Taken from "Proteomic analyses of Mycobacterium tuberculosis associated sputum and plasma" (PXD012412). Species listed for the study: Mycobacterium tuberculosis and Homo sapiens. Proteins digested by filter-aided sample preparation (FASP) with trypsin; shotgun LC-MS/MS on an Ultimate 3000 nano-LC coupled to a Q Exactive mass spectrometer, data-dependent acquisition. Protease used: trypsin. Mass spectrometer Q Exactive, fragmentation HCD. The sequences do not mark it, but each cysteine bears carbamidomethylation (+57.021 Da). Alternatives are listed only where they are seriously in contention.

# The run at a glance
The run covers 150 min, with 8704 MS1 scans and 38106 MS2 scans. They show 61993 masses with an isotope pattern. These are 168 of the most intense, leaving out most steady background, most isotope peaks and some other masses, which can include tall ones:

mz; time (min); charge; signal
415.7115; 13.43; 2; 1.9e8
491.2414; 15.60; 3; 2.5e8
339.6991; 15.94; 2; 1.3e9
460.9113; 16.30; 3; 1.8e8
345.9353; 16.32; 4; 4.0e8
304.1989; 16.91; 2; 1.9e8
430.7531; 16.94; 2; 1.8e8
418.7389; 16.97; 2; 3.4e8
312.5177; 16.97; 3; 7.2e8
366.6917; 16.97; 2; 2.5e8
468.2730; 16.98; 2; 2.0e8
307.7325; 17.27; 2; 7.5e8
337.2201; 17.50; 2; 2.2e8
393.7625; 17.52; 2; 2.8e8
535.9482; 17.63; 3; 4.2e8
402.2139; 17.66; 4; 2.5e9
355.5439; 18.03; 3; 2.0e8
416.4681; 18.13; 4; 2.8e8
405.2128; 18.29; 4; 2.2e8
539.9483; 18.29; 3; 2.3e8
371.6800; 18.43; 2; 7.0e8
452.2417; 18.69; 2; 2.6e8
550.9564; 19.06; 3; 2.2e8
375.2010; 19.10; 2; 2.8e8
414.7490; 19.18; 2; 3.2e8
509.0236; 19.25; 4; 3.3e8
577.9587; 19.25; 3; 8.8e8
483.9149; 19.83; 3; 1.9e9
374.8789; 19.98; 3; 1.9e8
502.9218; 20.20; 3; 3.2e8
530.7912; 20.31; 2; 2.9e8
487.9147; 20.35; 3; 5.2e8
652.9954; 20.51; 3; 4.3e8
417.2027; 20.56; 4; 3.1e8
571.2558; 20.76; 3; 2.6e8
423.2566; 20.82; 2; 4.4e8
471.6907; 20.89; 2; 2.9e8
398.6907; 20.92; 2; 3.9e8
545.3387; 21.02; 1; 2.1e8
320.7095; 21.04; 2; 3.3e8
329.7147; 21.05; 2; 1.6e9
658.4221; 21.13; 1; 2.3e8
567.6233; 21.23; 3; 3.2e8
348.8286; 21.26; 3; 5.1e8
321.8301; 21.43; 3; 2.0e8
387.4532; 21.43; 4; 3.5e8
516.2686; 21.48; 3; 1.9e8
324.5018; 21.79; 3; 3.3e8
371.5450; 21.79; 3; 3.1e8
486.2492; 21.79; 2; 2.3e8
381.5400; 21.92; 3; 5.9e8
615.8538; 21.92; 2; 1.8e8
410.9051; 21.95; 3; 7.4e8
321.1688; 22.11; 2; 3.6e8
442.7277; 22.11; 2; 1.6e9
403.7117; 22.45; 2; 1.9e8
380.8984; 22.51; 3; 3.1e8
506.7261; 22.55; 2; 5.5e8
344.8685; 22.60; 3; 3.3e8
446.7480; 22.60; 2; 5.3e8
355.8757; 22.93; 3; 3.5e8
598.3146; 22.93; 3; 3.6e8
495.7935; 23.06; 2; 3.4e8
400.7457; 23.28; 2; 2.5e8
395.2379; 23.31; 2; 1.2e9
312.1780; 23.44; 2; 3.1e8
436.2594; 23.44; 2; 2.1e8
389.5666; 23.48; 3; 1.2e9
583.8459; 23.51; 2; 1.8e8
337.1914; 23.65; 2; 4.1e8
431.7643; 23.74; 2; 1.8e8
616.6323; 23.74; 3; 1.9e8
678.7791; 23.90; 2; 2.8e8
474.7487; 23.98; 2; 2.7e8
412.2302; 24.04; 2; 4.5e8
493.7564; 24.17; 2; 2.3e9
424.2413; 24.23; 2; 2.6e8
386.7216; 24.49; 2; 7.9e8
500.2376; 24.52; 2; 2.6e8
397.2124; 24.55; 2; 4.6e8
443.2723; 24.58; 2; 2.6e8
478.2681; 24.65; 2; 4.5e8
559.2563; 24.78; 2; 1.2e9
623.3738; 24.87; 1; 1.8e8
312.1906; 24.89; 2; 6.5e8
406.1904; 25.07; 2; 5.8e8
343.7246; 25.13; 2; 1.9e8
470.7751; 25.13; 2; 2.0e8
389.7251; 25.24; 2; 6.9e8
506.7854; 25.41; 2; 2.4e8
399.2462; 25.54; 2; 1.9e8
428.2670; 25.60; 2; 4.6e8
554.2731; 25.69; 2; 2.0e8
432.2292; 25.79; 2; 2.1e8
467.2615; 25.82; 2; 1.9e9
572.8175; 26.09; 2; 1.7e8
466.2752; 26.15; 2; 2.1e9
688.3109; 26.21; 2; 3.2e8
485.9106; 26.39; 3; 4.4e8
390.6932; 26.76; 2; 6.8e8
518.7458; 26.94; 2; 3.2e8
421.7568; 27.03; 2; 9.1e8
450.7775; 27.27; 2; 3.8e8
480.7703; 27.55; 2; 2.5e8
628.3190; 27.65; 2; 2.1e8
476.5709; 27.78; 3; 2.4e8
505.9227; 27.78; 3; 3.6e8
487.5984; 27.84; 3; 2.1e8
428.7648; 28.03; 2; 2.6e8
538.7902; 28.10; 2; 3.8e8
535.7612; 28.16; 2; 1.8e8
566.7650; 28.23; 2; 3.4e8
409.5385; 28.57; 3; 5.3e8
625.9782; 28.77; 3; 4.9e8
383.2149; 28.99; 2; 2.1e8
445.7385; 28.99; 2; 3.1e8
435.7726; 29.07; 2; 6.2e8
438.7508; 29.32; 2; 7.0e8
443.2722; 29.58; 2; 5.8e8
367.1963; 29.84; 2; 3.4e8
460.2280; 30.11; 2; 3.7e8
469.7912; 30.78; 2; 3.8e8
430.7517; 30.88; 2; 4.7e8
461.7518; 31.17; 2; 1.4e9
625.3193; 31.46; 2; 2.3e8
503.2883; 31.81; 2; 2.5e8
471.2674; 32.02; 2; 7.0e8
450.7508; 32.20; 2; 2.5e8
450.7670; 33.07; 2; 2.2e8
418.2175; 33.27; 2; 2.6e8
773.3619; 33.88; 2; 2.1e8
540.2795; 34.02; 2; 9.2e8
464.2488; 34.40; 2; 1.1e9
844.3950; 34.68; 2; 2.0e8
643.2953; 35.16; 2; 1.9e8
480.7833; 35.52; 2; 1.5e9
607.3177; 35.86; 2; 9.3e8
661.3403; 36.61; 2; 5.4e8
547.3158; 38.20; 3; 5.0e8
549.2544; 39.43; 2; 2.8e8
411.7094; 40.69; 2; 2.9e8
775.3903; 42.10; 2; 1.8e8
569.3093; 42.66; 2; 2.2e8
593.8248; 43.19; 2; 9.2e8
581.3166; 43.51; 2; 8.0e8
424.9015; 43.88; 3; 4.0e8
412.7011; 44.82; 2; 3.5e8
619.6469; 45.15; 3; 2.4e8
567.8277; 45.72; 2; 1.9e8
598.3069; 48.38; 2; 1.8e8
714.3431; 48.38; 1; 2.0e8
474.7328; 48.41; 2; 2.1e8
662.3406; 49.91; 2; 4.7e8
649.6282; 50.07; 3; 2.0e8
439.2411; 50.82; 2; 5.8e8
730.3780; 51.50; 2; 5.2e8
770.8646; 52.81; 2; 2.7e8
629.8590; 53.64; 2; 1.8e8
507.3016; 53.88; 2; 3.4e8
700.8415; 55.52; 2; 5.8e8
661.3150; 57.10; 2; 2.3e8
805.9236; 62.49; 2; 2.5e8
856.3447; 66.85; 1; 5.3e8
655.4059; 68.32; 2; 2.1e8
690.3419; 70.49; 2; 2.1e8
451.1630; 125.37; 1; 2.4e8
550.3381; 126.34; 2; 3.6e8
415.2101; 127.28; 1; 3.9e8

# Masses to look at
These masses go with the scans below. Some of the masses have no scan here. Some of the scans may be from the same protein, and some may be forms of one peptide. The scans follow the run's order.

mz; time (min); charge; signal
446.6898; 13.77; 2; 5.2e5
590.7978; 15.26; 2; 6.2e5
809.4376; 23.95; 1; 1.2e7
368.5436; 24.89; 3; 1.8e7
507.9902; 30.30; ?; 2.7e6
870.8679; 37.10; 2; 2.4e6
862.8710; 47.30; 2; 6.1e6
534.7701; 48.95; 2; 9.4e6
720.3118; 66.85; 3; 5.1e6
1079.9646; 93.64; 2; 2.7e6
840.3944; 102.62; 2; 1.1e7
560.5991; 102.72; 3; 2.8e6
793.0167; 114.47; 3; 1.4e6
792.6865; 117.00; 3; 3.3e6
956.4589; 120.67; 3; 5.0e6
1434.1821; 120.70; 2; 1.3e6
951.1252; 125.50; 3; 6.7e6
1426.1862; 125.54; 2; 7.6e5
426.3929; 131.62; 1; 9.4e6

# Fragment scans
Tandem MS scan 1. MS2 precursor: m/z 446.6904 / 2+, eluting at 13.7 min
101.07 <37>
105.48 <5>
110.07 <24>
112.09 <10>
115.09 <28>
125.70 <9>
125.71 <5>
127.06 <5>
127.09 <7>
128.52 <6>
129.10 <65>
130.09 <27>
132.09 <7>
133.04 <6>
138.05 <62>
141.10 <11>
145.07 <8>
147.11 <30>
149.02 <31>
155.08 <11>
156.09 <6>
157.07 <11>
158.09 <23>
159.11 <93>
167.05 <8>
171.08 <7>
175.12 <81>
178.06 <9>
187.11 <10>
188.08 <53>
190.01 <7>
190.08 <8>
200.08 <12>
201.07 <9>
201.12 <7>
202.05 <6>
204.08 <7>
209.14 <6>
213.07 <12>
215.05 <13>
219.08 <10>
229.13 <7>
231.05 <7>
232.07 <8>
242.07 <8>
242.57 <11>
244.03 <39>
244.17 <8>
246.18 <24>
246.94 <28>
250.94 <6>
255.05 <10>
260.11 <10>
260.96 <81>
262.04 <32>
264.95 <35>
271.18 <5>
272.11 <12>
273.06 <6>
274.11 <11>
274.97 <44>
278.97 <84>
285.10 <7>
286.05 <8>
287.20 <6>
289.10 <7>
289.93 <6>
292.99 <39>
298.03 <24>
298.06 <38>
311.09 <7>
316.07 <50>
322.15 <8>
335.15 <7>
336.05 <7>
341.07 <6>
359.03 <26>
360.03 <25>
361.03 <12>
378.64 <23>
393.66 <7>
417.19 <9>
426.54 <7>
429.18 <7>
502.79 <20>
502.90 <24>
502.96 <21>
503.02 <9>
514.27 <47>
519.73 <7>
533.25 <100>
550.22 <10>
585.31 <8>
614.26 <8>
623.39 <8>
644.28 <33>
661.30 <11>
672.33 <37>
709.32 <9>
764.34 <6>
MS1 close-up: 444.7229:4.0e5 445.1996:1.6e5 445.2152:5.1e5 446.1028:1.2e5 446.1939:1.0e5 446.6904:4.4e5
Top candidate: unassigned

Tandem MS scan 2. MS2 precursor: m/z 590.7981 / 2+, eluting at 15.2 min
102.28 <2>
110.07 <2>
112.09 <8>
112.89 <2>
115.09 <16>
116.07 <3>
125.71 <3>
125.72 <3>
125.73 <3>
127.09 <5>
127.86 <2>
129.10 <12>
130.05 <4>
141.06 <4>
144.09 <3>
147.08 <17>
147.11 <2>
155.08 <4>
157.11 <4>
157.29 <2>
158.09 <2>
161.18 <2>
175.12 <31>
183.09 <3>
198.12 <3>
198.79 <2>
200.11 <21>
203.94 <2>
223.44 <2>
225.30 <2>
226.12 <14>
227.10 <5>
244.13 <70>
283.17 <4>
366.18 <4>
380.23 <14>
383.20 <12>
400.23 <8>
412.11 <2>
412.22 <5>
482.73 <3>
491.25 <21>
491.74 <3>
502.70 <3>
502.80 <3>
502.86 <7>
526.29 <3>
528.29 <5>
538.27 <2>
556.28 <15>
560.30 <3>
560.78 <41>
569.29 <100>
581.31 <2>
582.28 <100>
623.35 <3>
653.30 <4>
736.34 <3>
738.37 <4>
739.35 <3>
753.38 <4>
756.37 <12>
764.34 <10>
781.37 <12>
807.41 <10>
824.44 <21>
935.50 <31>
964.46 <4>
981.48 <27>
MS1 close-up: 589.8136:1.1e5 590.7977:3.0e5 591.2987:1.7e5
Top candidate: [Carbamyl]-RPQGGNQPQR
Match probability: 0.85
Matched peaks:
prec-NH3^2+	582.28
y1	175.12
y9	981.48
b1	200.11
y9^2+	491.25
y7	756.37
y3-NH3	383.20
b7	781.37
b7-NH3	764.34
y3	400.23
immonium R-NH3	112.09
y4	528.29
b6	653.30
y9-NH3	964.46
y1-H2O	157.11
a7	753.38
y7-NH3	739.35
y9-NH3^2+	482.73
y1-NH3	158.09

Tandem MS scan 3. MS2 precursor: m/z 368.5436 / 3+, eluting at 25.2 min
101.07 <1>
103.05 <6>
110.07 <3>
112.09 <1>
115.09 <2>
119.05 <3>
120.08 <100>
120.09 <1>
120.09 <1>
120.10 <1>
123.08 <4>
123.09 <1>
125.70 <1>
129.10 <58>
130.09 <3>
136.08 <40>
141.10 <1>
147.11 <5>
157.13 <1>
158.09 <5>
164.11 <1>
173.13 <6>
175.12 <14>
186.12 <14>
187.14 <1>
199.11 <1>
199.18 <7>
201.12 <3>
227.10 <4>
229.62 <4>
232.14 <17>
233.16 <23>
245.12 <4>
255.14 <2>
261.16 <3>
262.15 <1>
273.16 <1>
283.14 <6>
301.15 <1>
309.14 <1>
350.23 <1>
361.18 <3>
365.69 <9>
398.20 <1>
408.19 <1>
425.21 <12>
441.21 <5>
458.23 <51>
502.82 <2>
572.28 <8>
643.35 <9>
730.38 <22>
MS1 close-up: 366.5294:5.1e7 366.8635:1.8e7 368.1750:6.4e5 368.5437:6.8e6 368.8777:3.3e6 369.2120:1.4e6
Top candidate: unknown

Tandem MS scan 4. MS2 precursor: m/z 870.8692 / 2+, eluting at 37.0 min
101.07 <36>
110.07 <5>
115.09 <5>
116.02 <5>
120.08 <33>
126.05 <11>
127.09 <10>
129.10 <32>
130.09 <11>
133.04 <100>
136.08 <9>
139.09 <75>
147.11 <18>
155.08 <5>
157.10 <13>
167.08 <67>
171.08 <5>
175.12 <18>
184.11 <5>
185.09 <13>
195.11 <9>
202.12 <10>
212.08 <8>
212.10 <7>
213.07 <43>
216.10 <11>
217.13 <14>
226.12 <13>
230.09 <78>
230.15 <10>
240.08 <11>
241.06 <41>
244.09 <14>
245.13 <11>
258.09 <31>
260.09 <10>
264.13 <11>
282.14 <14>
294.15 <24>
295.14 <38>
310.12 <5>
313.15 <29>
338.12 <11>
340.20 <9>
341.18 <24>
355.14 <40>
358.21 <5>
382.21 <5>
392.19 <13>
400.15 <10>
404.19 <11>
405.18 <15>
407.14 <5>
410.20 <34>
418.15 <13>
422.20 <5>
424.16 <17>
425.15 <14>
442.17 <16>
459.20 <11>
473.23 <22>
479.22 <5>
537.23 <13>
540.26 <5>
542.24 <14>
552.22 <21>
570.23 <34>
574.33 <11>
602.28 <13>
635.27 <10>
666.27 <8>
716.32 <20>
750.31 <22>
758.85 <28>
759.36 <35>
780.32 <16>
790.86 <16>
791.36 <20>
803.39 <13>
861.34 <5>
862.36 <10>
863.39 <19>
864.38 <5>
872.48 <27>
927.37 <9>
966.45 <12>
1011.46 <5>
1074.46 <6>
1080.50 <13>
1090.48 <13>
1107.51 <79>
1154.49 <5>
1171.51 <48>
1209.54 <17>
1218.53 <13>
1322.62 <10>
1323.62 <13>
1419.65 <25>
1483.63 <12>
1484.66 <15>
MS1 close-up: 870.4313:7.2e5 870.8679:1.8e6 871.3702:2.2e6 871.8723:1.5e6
Top candidate: CPPSQPFFNEDQM[Oxidation]K
Match probability: 0.99
Matched peaks:
a1	133.04
y9-CH4SO	1107.51
a2	230.09
y9	1171.51
b3	355.14
int. PSQ-H2O	295.14
immonium Q	101.07
y13-CH4SO^2+ 13C	759.36
int. PPSQ	410.20
b5	570.23
immonium F	120.08
y1-H2O	129.10
b2	258.09
int. PSQ	313.15
y13-CH4SO^2+	758.85
y12-CH4SO	1419.65
y2	294.15
y4-CH4SO	473.23
b5-H2O	552.22
y13^2+ 13C	791.36
y6-CH4SO	716.32
y7-CH4SO	863.39
y1	147.11
b4-H2O	424.16
b4	442.17
y6	780.32
y13^2+	790.86
y3-NH3	405.18
int. PPS	282.14
a5	542.24
int. PFF	392.19
y4	537.23
y5-CH4SO	602.28
y1-NH3	130.09
int. PPS-H2O	264.13
b2-H2O	240.08
y3-H2O	404.19
prec-NH3^2+	862.36
y2-CH4SO	230.15
y7	927.37
y5	666.27
y3	422.20
y9-NH3	1154.49
y3-CH4SO	358.21

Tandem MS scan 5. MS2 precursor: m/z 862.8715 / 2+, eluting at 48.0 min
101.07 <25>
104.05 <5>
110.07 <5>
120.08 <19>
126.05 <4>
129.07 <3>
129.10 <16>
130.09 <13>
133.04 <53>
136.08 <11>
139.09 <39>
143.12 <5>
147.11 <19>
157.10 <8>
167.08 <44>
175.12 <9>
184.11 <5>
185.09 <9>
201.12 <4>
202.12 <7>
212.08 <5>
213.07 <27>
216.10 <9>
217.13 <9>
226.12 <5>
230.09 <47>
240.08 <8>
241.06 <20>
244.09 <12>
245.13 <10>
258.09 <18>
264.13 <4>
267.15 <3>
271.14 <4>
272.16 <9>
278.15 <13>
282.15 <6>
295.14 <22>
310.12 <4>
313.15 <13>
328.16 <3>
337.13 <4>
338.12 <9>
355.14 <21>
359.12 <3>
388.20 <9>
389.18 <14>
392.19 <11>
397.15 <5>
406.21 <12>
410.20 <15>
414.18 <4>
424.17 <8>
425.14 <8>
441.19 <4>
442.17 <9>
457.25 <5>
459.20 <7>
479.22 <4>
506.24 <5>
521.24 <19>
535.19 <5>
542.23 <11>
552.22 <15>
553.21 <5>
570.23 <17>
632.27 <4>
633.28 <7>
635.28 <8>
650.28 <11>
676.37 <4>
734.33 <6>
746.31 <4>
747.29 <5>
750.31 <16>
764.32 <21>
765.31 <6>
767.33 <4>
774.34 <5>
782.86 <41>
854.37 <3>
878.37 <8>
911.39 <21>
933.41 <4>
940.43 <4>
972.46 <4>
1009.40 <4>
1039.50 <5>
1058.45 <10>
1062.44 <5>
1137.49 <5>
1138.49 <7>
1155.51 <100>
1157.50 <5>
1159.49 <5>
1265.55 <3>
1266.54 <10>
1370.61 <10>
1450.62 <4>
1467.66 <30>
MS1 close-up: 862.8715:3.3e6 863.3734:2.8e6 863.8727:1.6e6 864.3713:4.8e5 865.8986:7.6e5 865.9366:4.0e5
Against scan 4, the neutral mass is about 16.00 Da lighter. The peaks in common include scan 4's b2, b3, b4, b5 and y1. Shifted by that mass: that scan's y2 to 278.15, y3 to 406.21, y4 to 521.24, y5 to 650.28, y6 to 764.32.
Top candidate: CPPSQPFFNEDQMK
Match probability: 0.99
Matched peaks:
y9	1155.51
a1	133.04
a2	230.09
int. PS-H2O	167.08
y13^2+	782.86
y12	1467.66
immonium Q	101.07
int. PSQ-H2O	295.14
y7	911.39
b3	355.14
y6	764.32
immonium F	120.08
y4	521.24
y1	147.11
b2	258.09
b5	570.23
y1-H2O	129.10
int. PFFNED	750.31
int. PPSQ	410.20
b5-H2O	552.22
y3-NH3	389.18
int. PSQ	313.15
y2	278.15
y1-NH3	130.09
int. NE	244.09
y3	406.21
y5	650.28
int. PFF	392.19
a5	542.23
int. PF	245.13
y10-NH3	1266.54
y8	1058.45
y11	1370.61
int. PS	185.09
y3-H2O	388.20
int. SQ	216.10
b4	442.17
int. PF-CO	217.13
int. PFFNE	635.28
int. PS-CO	157.10
b2-H2O	240.08
b4-H2O	424.17
y9-NH3	1138.49
y10-H2O^2+	633.28
y12^2+	734.33
int. PPS	282.15
y9-H2O	1137.49
y6-NH3	747.29
immonium M	104.05
int. PFFN	506.24
b5-NH3	553.21
y13-NH3^2+	774.34
int. QP	226.12
b3-H2O	337.13
y12-NH3	1450.62
y5-H2O	632.27
int. PPS-H2O	264.13
y6-H2O	746.31
a4	414.18
y10-H2O	1265.55
int. NED	359.12
prec-NH3^2+	854.37

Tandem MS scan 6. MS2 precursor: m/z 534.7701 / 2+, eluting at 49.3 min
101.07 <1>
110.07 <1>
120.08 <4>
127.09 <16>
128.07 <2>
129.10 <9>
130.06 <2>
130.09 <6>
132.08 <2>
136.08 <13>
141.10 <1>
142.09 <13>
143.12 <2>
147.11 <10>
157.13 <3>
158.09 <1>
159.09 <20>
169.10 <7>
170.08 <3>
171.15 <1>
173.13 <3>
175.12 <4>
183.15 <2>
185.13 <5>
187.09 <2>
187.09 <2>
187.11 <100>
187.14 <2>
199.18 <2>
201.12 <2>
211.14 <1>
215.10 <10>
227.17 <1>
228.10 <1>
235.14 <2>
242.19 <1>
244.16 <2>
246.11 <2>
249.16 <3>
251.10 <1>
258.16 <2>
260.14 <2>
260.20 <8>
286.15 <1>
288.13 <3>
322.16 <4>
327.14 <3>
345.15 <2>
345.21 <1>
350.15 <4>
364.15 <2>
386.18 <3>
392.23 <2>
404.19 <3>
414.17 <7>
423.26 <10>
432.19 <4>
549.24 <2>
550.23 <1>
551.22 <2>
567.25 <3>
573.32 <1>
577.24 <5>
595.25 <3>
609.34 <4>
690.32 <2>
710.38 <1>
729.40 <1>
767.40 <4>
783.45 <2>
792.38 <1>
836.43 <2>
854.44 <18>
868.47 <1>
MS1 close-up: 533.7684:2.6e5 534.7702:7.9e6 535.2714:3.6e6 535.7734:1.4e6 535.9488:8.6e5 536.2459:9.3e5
Top candidate: DVSGTWYLK
Match probability: 0.99
Matched peaks:
a2	187.11
immonium W	159.09
y7	854.44
immonium Y	136.08
y1	147.11
b2	215.10
y3	423.26
y1-H2O	129.10
y2	260.20
y1-NH3	130.09
y6	767.40
int. WY-CO	322.16
y4	609.34
int. WY	350.15
int. SGTW	432.19
int. GTW-H2O	327.14
int. TW	288.13
int. SGT	246.11
int. TW-CO	260.14
y7-H2O	836.43
int. GTW	345.15
y2-H2O	242.19
y5	710.38
int. SGT-H2O	228.10

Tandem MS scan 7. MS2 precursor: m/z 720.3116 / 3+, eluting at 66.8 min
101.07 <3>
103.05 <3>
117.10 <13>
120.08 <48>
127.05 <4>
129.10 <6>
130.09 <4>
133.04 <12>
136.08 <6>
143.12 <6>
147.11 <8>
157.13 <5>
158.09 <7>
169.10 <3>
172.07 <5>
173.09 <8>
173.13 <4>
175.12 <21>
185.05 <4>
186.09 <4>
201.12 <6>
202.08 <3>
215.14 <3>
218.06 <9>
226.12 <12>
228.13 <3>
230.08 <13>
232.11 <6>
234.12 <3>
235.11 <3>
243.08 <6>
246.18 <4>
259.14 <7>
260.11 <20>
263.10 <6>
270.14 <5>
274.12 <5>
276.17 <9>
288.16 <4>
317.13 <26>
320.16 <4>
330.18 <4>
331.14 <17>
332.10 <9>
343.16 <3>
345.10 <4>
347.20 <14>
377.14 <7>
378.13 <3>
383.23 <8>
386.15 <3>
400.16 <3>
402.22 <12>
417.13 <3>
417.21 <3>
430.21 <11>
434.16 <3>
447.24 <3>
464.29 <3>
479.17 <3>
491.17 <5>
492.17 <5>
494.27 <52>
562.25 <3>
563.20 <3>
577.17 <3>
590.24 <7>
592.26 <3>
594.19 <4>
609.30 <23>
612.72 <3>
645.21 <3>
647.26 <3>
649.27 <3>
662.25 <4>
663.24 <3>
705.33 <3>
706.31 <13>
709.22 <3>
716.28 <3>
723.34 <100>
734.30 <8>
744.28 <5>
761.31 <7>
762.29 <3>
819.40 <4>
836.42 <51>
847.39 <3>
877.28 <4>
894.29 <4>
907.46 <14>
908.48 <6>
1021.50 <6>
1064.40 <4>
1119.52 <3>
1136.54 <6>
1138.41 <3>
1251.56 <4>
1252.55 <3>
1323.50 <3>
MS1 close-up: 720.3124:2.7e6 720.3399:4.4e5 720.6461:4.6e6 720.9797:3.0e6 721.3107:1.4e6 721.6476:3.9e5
Top candidate: VCGLCGNFDDNAINDFATR
Match probability: 0.99
Matched peaks:
y6	723.34
y4	494.27
y7	836.42
immonium F	120.08
b3	317.13
y5	609.30
y1	175.12
b2	260.11
int. CGL	331.14
y8	907.46
y3	347.20
y6-NH3	706.31
int. DN	230.08
a4	402.22
immonium C(cam)	133.04
b4	430.21
y2	276.17
int. CG	218.06
int. CGN	332.10
int. AT	173.09
b5	590.24
int. NFD	377.14
b7	761.31
y1-NH3	158.09
y2-NH3	259.14
y9	1021.50
int. FD	263.10
a2	232.11
int. GN	172.07
int. NFDD	492.17
b7-NH3	744.28
int. CGLC	491.17
y3-NH3	330.18
y7-NH3	819.40
int. NA	186.09
int. DDN	345.10
y11	1251.56
int. FAT	320.16
int. CGNF	479.17
int. IND	343.16
int. FD-CO	235.11
b6	647.26
a5	562.25
y6-H2O	705.33
int. IN	228.13
b12	1323.50
int. DN-CO	202.08

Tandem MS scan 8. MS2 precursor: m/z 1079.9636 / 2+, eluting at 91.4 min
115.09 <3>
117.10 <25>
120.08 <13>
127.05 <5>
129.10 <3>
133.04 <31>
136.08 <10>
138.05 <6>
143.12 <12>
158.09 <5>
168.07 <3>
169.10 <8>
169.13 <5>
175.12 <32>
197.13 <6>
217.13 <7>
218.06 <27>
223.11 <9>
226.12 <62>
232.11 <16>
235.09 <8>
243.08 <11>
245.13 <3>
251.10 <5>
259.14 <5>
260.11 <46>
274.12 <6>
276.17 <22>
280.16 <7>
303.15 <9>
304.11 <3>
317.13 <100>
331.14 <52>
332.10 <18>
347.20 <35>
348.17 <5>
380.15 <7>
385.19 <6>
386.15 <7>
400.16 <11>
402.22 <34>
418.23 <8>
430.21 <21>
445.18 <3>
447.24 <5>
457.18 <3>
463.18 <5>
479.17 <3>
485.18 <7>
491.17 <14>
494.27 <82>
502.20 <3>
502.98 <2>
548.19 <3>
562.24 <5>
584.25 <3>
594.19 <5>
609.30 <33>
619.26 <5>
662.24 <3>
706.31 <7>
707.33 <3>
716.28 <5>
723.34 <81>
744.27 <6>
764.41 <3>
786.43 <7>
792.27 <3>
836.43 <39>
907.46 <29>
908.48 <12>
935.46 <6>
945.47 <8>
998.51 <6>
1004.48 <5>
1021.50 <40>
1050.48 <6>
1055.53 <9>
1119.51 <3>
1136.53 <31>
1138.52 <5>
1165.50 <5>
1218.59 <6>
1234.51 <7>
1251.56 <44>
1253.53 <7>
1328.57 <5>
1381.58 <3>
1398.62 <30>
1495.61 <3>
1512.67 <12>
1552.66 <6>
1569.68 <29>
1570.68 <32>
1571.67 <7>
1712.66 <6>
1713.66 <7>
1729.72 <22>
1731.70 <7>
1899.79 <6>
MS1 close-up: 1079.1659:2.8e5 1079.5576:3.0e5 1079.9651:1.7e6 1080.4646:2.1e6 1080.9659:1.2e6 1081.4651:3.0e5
The same neutral mass as scan 7, in a different charge state, but 25 min later. Recurring here: scan 7's y3, y4, y5, y6, y7, y8, y9 and y11.
Top candidate: VCGLCGNFDDNAINDFATR
Match probability: 0.99
Matched peaks:
b3	317.13
y4	494.27
y6	723.34
int. CGL	331.14
b2	260.11
y11	1251.56
y9	1021.50
y7	836.43
y3	347.20
a4	402.22
y5	609.30
y14 13C	1570.68
y1	175.12
immonium C(cam)	133.04
y10	1136.53
y12	1398.62
y8	907.46
y14	1569.68
int. CG	218.06
y2	276.17
y15	1729.72
b4	430.21
int. CGN	332.10
a2	232.11
int. CGLC	491.17
immonium F	120.08
y13	1512.67
y6-NH3	706.31
int. LC	274.12
b7-NH3	744.27
y14-NH3	1552.66
y9-NH3	1004.48
y2-NH3	259.14
y1-NH3	158.09
int. CGNF	479.17
y10-NH3	1119.51

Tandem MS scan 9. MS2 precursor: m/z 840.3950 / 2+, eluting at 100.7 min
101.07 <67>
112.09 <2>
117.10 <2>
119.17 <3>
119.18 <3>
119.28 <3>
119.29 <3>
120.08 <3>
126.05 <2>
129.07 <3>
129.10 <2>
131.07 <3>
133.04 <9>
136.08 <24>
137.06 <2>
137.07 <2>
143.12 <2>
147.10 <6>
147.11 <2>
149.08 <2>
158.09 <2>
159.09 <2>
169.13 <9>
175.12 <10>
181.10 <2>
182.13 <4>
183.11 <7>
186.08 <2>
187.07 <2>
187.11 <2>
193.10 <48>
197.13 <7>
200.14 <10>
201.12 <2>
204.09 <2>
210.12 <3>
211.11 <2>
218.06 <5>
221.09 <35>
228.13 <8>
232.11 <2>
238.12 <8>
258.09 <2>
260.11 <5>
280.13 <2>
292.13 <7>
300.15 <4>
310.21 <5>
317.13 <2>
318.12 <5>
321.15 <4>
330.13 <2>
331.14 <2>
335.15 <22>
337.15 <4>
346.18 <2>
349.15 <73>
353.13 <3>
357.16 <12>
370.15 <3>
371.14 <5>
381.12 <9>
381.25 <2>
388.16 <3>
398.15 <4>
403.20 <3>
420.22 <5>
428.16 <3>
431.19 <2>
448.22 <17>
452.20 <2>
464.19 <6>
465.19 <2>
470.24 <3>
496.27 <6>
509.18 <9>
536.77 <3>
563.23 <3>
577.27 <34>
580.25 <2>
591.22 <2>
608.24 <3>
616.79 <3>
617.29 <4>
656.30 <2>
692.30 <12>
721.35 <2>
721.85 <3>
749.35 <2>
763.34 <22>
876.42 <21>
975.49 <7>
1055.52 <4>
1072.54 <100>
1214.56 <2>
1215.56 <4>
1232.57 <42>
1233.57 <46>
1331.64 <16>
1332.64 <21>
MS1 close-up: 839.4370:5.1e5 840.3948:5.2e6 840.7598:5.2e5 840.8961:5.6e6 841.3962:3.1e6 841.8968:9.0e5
Top candidate: GYQVCPVLADIECR
Match probability: 0.99
Matched peaks:
y9	1072.54
b3	349.15
immonium Q	101.07
a2	193.10
y10 13C	1233.57
y10	1232.57
b2	221.09
y4	577.27
immonium Y	136.08
y6	763.34
y2	335.15
y7	876.42
y11 13C	1332.64
b4	448.22
y11	1331.64
int. VCP	357.16
y5	692.30
y1	175.12
int. QV-CO	200.14
immonium C(cam)	133.04
int. PV-CO	169.13
int. QV	228.13
int. YQ	292.13
int. PV	197.13
y8	975.49
y3	464.19
int. PVLAD	496.27
a4	420.22
int. VC	260.11
y2-NH3	318.12
int. PVL	310.21
y10-NH3	1215.56
a3	321.15
y9-NH3	1055.52
int. LAD	300.15
y10^2+ 13C	617.29
y12-H2O^2+ 13C	721.85
int. QVC	388.16
int. CPVL	470.24
b5	608.24
y9^2+	536.77
y10^2+	616.79
y1-NH3	158.09
b3-H2O	331.14
int. AD	187.07
y10-H2O	1214.56
a5	580.25
b5-NH3	591.22
y12-H2O^2+	721.35
int. PVLA	381.25
int. VC-CO	232.11
int. CP	258.09
immonium R-NH3	112.09
b4-NH3	431.19

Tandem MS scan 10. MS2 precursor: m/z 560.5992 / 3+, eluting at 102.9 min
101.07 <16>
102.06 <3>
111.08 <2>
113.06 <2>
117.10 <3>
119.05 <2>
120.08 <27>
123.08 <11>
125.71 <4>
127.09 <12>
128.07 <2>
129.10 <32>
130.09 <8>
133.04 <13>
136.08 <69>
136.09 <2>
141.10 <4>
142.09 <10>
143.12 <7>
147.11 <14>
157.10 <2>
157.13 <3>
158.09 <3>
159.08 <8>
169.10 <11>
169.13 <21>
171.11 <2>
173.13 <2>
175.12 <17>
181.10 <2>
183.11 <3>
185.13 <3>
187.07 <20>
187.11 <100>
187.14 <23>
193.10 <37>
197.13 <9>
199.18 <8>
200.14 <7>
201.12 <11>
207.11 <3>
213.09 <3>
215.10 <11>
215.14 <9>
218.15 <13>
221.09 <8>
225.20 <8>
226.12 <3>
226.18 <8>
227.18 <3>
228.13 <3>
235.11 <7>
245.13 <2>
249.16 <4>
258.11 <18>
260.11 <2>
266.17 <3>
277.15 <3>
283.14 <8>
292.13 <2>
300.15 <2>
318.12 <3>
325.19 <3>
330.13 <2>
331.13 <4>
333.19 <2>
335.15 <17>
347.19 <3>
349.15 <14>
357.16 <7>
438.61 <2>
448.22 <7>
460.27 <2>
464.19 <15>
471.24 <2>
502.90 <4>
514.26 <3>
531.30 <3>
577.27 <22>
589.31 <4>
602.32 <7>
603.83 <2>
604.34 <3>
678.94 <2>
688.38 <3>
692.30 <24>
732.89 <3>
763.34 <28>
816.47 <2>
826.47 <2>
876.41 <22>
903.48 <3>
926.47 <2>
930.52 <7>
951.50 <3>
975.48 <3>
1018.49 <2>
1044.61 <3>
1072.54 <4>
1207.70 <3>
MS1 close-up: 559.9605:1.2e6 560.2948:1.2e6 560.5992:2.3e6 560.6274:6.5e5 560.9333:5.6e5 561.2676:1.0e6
Same neutral mass as scan 9, in a different charge state, but 2 min later. The peaks in common include that scan's y2, y3, y4, y5, y6, y7, y8 and y9.
Top candidate: GYQVCPVLADIECR
Match probability: 0.99
Matched peaks:
immonium Y	136.08
a2	193.10
y6	763.34
y5	692.30
y7	876.41
y4	577.27
y1	175.12
y2	335.15
immonium Q	101.07
y3	464.19
b3	349.15
immonium C(cam)	133.04
b2	221.09
int. VCP	357.16
b4	448.22
y9	1072.54
y1-NH3	158.09
immonium E	102.06
y2-NH3	318.12
y8	975.48
int. LAD	300.15
Looks chimeric with: DVDAAYLNKVELEAK, 3+, precursor 559.96. Ions: y1 147.11, b2 215.10, y2 218.15, b3 330.13, y3 347.19, y4 460.27, y5 589.31, y6 688.38, y8 930.52

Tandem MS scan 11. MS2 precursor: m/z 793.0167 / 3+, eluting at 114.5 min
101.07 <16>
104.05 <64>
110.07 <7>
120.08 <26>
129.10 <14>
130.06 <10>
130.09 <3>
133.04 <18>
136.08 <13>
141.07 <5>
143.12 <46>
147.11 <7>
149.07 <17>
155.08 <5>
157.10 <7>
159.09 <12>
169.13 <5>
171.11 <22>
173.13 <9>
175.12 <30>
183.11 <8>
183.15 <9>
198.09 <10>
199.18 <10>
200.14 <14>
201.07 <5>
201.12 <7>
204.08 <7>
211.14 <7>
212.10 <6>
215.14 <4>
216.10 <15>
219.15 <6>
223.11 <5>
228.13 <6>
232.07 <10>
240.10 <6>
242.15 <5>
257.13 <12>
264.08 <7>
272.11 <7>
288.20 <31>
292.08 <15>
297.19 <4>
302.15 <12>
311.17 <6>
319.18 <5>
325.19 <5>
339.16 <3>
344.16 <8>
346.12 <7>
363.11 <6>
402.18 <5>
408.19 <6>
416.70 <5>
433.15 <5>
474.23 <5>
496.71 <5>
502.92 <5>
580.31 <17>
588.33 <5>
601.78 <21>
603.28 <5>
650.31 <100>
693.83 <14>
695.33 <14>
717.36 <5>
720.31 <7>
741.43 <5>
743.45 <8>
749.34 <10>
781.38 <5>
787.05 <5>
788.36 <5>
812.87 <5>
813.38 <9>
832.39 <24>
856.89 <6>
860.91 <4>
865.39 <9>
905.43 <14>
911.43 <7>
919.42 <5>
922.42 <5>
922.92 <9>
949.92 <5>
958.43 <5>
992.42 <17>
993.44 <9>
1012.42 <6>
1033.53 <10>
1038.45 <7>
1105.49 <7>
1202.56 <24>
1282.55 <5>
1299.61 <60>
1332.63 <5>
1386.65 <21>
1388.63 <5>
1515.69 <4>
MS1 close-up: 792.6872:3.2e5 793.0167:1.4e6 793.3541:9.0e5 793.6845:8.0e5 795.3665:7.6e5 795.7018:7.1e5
Top candidate: GLMCAN[Deamidated]SQQSPPLCHDYELR
Match probability: 0.90
Matched peaks:
y10^2+	650.31
immonium M	104.05
y10	1299.61
a2	143.12
y2	288.20
y1	175.12
y9	1202.56
y6	832.39
b2	171.11
y9^2+	601.78
y11	1386.65
immonium C(cam)	133.04
y4	580.31
y7	992.42
immonium Q	101.07
int. SQ	216.10
int. MC	292.08
y11^2+	693.83
y5	695.33
immonium Y	136.08
b3	302.15
y12-NH3^2+	749.34
int. SQ-H2O	198.09
int. CA	232.07
y13-NH3^2+	813.38
int. PL-CO	183.15
y14^2+	865.39
y15^2+	922.92
int. SQQ	344.16
int. PL	211.14
int. CA-CO	204.08
int. PPLCHD	720.31
int. MC-CO	264.08
y17^2+	1038.45
immonium H	110.07
y6-NH3^2+	408.19
y14-NH3^2+	856.89
int. MCA	363.11
y16^2+	958.43
y13-H2O^2+	812.87
y7^2+	496.71
y16-NH3^2+	949.92
y6^2+	416.70
y5-H2O^2+	339.16

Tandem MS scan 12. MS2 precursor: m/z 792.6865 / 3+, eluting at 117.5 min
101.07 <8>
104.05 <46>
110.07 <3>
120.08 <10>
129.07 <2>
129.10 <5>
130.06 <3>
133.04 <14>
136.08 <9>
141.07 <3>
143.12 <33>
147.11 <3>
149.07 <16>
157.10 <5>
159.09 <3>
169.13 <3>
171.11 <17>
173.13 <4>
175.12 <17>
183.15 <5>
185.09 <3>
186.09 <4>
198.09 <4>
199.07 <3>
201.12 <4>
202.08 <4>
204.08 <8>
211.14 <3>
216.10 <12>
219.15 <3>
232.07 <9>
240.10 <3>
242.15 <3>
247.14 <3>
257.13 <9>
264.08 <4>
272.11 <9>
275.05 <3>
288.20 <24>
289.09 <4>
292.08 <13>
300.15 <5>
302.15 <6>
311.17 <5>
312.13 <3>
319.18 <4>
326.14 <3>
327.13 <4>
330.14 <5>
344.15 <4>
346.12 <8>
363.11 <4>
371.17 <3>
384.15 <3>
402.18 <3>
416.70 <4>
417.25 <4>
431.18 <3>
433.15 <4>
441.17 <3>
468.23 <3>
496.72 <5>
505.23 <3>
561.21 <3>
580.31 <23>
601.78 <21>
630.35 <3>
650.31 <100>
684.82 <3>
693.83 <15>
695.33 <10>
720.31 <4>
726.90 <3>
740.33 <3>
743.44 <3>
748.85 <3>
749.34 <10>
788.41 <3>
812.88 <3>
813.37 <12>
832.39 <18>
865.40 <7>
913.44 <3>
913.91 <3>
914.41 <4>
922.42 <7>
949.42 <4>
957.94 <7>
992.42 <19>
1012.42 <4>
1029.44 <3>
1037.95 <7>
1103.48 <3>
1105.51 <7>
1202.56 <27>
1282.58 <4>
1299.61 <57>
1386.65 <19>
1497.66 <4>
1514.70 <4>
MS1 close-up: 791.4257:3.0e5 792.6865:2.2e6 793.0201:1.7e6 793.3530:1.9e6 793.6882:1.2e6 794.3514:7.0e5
Relative to scan 11, the neutral mass is about 0.99 Da lighter. Recurring here: scan 11's y7^2+, y9, y9^2+, y10, y10^2+, y11, y11^2+ and y14^2+. Moved by the same mass, divided by the ion's charge: scan 11's y15^2+ to 922.42, y16^2+ to 957.94, y17^2+ to 1037.95.
Top candidate: GLMCANSQQSPPLCHDYELR
Match probability: 0.99
Matched peaks:
y10^2+	650.31
y10	1299.61
immonium M	104.05
a2	143.12
y9	1202.56
y2	288.20
y4	580.31
y9^2+	601.78
y7	992.42
y11	1386.65
y6	832.39
y1	175.12
b2	171.11
y11^2+	693.83
immonium C(cam)	133.04
int. MC	292.08
int. SQ	216.10
y13-NH3^2+	813.37
y5	695.33
y12-NH3^2+	749.34
int. CA	232.07
immonium Y	136.08
int. CAN	346.12
immonium Q	101.07
int. CA-CO	204.08
y14^2+	865.40
y15^2+	922.42
y16^2+	957.94
y17^2+	1037.95
y8	1105.51
b3	302.15
y7^2+	496.72
int. SP-CO	157.10
int. NSQ	330.14
int. PL-CO	183.15
int. MCA	363.11
int. SQQ	344.15
int. PPLCHD	720.31
y15-NH3^2+ 13C	914.41
y16-NH3^2+	949.42
int. MC-CO	264.08
int. CANS	433.15
y10-NH3	1282.58
int. SQ-H2O	198.09
int. AN	186.09
y12	1514.70
int. NS	202.08
y6^2+	416.70
y12-H2O^2+	748.85
immonium H	110.07
y15-NH3^2+	913.91
y11-H2O^2+	684.82
int. PLC	371.17
int. PL	211.14
y13-H2O^2+	812.88
int. SQQ-H2O	326.14
y17-NH3^2+	1029.44
int. NSQ-H2O	312.13
int. SP	185.09
y18^2+	1103.48
int. PPLC	468.23

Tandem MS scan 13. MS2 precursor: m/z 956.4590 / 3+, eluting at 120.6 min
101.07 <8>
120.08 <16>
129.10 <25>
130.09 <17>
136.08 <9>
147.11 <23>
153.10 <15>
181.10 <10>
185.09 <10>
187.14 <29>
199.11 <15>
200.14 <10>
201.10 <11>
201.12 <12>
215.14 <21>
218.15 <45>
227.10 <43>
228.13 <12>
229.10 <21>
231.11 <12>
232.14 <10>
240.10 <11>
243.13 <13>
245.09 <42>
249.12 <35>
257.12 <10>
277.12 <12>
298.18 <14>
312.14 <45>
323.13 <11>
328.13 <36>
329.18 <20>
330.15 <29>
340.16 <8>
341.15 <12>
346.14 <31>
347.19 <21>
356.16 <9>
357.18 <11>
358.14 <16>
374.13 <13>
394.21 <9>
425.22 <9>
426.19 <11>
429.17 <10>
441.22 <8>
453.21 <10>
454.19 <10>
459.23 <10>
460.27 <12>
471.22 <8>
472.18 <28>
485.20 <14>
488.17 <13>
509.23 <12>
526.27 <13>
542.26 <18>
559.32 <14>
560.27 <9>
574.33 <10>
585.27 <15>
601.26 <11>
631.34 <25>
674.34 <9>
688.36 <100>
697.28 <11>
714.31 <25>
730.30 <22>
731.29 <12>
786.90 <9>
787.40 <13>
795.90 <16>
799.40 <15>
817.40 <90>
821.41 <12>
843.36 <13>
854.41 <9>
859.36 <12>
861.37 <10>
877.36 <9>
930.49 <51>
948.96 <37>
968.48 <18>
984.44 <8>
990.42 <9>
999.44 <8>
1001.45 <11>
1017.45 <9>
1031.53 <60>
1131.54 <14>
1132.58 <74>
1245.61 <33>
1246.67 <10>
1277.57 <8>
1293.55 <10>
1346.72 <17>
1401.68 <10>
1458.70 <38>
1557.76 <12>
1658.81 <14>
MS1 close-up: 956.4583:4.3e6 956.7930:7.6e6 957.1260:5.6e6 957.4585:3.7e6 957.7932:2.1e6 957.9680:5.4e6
Top candidate: EFPEMNLESVTPM[Oxidation]TLTTLEGGNLEAK
Match probability: 0.99
Matched peaks:
y7	688.36
y8	817.40
y11	1132.58
y10	1031.53
y9	930.49
y2	218.15
int. PE	227.10
int. PM[Oxidation]	245.09
int. TPM[Oxidation]-H2O	328.13
a2	249.12
int. TPM[Oxidation]	346.14
int. TL-CO	187.14
int. PEMN	472.18
y6	631.34
y1-H2O	129.10
int. PEMNLE	714.31
y1	147.11
int. TL	215.14
y3	347.19
y3-H2O	329.18
y13	1346.72
y1-NH3	130.09
int. EGGN	358.14
immonium F	120.08
y15^2+	795.90
int. TP	199.11
int. PEMNL	585.27
b4-H2O	485.20
int. VTP	298.18
b7-H2O	843.36
y15-H2O^2+ 13C	787.40
int. LE	243.13
y2-NH3	201.12
b2	277.12
int. NL	228.13
y4	460.27
int. NLE	357.18
b7	861.37
int. TP-H2O	181.10
y2-H2O	200.14
b3-H2O	356.16
int. PM[Oxidation]TLT	560.27
y15-H2O^2+	786.90
b8	990.42
b11	1277.57

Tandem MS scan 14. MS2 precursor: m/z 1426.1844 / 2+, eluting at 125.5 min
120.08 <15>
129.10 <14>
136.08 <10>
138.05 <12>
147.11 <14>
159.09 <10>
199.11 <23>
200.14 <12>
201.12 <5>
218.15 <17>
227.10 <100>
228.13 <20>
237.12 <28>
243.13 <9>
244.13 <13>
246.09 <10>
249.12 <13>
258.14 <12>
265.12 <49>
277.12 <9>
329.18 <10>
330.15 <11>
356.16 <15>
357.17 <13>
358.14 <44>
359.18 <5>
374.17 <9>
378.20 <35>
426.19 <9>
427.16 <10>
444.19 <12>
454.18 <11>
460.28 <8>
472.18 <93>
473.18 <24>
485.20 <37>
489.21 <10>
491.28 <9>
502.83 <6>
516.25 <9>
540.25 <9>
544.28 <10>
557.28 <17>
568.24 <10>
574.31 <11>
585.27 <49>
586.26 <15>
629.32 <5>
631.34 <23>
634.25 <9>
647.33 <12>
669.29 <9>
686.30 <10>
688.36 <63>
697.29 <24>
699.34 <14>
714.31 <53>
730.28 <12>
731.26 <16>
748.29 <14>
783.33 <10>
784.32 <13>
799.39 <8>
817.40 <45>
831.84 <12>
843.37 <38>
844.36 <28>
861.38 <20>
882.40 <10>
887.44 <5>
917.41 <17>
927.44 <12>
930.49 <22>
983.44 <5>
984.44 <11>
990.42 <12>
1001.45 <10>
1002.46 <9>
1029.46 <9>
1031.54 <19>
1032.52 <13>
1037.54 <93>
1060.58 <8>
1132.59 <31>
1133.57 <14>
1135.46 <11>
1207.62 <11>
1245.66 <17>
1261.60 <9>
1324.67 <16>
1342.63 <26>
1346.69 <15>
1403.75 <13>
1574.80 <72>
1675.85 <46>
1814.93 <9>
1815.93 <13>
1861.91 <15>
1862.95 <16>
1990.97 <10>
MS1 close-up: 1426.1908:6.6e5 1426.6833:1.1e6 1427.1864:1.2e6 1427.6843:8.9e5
Against scan 13, the neutral mass is about 16.00 Da lighter. Shared peaks include that scan's y1, y2, y4, y6, y7, y8, y9 and y11.
Top candidate: EFPEMNLESVTPMTLTTLEGGNLEAK
Match probability: 0.99
Matched peaks:
int. PEMN	472.18
y15	1574.80
y7	688.36
int. PEMNLE	714.31
int. PEMNL	585.27
y16	1675.85
y8	817.40
int. PEM	358.14
b7-H2O	843.37
b4-H2O	485.20
y11	1132.59
b7-NH3	844.36
y6	631.34
y9	930.49
b7	861.38
y2	218.15
y12	1245.66
immonium F	120.08
b3-H2O	356.16
y1	147.11
y1-H2O	129.10
b6	748.29
a2	249.12
b6-H2O	730.28
y2-H2O	200.14
b8	990.42
int. TPM	330.15
y5	574.31
int. PMTLT	544.28
y3-H2O	329.18
b3	374.17
b2	277.12
b5	634.25
y4	460.28
y8-H2O	799.39
y2-NH3	201.12

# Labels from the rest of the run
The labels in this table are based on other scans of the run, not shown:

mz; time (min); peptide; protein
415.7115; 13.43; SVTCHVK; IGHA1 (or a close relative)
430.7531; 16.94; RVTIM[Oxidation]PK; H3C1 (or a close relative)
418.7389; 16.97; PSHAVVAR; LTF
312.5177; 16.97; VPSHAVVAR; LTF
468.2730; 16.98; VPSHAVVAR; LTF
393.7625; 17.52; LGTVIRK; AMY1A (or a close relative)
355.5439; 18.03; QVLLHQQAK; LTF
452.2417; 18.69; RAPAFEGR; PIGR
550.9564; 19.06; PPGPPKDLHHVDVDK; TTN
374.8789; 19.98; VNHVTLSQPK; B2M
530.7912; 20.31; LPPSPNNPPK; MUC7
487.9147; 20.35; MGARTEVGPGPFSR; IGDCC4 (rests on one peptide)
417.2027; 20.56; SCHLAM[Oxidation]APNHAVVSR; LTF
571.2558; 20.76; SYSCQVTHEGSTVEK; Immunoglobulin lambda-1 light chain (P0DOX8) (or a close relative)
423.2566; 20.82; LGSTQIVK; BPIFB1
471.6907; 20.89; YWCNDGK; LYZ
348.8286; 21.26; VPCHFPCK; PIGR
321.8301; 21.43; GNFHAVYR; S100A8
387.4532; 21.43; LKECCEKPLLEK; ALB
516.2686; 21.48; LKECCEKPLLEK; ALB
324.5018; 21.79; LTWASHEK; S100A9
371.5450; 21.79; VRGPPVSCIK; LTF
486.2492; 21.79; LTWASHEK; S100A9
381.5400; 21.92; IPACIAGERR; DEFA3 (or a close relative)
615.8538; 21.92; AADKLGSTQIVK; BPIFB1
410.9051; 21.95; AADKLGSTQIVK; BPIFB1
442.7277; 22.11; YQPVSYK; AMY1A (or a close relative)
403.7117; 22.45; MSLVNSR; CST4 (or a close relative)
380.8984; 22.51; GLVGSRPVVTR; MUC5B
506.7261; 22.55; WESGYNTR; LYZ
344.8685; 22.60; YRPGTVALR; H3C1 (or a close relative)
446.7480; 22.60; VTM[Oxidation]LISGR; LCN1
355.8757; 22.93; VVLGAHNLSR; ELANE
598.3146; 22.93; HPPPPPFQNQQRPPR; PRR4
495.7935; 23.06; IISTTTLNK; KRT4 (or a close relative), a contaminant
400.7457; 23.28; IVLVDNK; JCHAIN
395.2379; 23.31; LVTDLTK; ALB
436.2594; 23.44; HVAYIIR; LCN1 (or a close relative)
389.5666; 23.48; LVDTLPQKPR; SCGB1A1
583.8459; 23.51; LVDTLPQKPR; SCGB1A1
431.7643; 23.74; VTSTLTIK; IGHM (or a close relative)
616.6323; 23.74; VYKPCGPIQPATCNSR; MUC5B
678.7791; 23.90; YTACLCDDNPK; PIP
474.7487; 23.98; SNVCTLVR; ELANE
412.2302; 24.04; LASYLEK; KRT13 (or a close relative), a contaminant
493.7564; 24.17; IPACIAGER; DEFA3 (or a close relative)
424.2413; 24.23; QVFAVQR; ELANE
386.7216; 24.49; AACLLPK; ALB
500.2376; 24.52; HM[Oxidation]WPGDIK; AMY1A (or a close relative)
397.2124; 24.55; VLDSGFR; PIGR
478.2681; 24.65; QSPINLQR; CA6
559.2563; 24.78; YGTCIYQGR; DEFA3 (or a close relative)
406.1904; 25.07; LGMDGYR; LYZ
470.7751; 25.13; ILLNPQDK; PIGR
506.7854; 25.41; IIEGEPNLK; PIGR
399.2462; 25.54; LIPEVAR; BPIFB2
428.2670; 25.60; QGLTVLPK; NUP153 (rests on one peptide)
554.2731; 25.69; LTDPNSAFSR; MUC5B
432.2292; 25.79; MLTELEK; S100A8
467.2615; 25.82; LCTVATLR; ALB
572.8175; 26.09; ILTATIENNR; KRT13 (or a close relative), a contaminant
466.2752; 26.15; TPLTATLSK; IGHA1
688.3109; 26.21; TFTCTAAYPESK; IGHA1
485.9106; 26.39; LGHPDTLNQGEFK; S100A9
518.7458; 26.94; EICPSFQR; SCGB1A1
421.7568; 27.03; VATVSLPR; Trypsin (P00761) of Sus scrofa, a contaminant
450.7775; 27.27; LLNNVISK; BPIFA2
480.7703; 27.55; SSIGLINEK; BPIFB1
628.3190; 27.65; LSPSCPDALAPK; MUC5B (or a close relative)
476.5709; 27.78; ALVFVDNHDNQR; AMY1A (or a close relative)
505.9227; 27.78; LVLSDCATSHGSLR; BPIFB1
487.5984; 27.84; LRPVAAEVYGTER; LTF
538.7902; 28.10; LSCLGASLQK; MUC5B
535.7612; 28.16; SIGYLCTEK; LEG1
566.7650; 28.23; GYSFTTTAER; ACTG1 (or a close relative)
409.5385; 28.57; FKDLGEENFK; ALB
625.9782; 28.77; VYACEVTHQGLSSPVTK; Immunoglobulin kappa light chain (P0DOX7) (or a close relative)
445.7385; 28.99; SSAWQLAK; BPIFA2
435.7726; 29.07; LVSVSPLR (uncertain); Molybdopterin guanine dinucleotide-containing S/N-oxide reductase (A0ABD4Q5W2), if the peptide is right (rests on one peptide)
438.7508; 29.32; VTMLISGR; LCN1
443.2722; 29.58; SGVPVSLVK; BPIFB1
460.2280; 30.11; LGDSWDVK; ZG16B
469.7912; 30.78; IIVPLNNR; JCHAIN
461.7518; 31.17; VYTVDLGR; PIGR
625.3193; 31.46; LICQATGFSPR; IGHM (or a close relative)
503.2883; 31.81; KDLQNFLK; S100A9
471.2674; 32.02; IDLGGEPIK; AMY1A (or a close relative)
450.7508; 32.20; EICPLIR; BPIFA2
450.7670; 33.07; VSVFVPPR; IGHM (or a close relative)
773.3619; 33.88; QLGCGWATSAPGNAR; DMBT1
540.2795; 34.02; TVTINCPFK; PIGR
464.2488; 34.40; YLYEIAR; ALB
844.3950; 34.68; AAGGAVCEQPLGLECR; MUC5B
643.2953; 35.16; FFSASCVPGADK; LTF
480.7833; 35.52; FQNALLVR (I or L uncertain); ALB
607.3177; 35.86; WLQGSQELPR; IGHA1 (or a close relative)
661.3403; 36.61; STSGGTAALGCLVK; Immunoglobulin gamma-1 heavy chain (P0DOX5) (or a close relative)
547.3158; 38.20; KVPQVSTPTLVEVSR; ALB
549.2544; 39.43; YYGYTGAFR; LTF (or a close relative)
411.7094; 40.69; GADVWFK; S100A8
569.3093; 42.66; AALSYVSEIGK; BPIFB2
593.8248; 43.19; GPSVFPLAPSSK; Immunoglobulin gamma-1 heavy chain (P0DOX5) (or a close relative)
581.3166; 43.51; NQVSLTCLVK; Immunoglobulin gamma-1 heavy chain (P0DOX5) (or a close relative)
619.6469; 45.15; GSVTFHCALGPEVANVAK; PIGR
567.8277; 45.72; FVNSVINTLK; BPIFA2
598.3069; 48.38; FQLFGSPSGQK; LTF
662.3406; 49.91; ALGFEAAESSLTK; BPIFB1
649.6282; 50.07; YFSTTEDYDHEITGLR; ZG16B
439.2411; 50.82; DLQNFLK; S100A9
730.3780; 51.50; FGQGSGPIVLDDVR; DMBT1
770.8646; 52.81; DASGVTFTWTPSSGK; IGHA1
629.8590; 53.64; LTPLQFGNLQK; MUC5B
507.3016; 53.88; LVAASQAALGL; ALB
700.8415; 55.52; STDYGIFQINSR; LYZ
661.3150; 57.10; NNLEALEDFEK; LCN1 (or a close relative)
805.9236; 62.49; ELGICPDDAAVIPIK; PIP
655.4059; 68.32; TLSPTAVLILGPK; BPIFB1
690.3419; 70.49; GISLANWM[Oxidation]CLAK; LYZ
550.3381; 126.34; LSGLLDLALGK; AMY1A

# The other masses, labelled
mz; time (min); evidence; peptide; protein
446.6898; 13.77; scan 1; not assigned; -
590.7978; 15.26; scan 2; [Carbamyl]-RPQGGNQPQR; PRB3 (or a close relative)
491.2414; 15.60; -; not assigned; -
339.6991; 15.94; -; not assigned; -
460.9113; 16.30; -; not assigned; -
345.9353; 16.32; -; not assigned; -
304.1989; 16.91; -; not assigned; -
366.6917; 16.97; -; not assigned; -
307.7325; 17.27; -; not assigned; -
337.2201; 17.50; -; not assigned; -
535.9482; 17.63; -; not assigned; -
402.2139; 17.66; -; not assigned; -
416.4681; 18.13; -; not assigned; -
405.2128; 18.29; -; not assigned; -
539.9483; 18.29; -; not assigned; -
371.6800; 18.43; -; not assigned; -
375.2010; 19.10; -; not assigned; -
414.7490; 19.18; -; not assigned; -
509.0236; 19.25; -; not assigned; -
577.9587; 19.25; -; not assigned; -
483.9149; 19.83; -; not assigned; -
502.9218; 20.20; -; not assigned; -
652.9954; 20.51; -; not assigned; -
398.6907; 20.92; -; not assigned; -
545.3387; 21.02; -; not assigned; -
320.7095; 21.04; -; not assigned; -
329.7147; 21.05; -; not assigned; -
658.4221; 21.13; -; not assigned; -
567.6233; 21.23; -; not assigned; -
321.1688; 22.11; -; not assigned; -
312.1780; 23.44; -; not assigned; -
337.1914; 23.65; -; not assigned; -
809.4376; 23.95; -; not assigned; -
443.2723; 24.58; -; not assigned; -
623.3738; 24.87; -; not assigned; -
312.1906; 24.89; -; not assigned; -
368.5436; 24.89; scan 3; not assigned; -
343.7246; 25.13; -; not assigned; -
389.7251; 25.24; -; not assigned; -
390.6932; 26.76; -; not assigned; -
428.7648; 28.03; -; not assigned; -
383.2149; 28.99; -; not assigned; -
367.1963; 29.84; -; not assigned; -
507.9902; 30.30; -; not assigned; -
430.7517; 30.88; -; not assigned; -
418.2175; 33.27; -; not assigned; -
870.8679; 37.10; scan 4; CPPSQPFFNEDQM[Oxidation]K; MUC5B
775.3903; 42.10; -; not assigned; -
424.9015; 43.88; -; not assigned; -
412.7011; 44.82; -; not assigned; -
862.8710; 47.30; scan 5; CPPSQPFFNEDQMK; MUC5B
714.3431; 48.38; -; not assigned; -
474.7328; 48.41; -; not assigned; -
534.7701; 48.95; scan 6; DVSGTWYLK; LCN1 (or a close relative)
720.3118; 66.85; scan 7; VCGLCGNFDDNAINDFATR; MUC5B
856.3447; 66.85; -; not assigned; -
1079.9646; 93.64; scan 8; VCGLCGNFDDNAINDFATR; MUC5B
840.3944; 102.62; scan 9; GYQVCPVLADIECR; MUC5B
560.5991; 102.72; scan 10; GYQVCPVLADIECR; MUC5B
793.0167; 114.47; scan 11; GLMCAN[Deamidated]SQQSPPLCHDYELR; MUC5B
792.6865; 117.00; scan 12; GLMCANSQQSPPLCHDYELR; MUC5B
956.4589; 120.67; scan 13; EFPEMNLESVTPM[Oxidation]TLTTLEGGNLEAK; LCN1
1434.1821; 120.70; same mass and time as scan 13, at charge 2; EFPEMNLESVTPM[Oxidation]TLTTLEGGNLEAK; LCN1
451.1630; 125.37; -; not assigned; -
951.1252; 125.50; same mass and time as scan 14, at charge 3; EFPEMNLESVTPMTLTTLEGGNLEAK; LCN1
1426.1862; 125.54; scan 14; EFPEMNLESVTPMTLTTLEGGNLEAK; LCN1
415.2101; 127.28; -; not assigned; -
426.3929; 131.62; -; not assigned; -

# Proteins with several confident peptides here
- Scans 4, 5, 7, 8, 9, 10, 11 and 12: 4 peptides of Mucin-5B (MUC5B, Q9HC84). These scans cover residues 1022-1040, 1200-1213, 1368-1381 and 1404-1423 of its 5762 residues.
- Scans 6, 13 and 14: 2 peptides of Lipocalin-1 (LCN1, P31025). These scans cover residues 30-38 and 45-70 of its 176 residues. 1 of the peptides could also come from a close relative.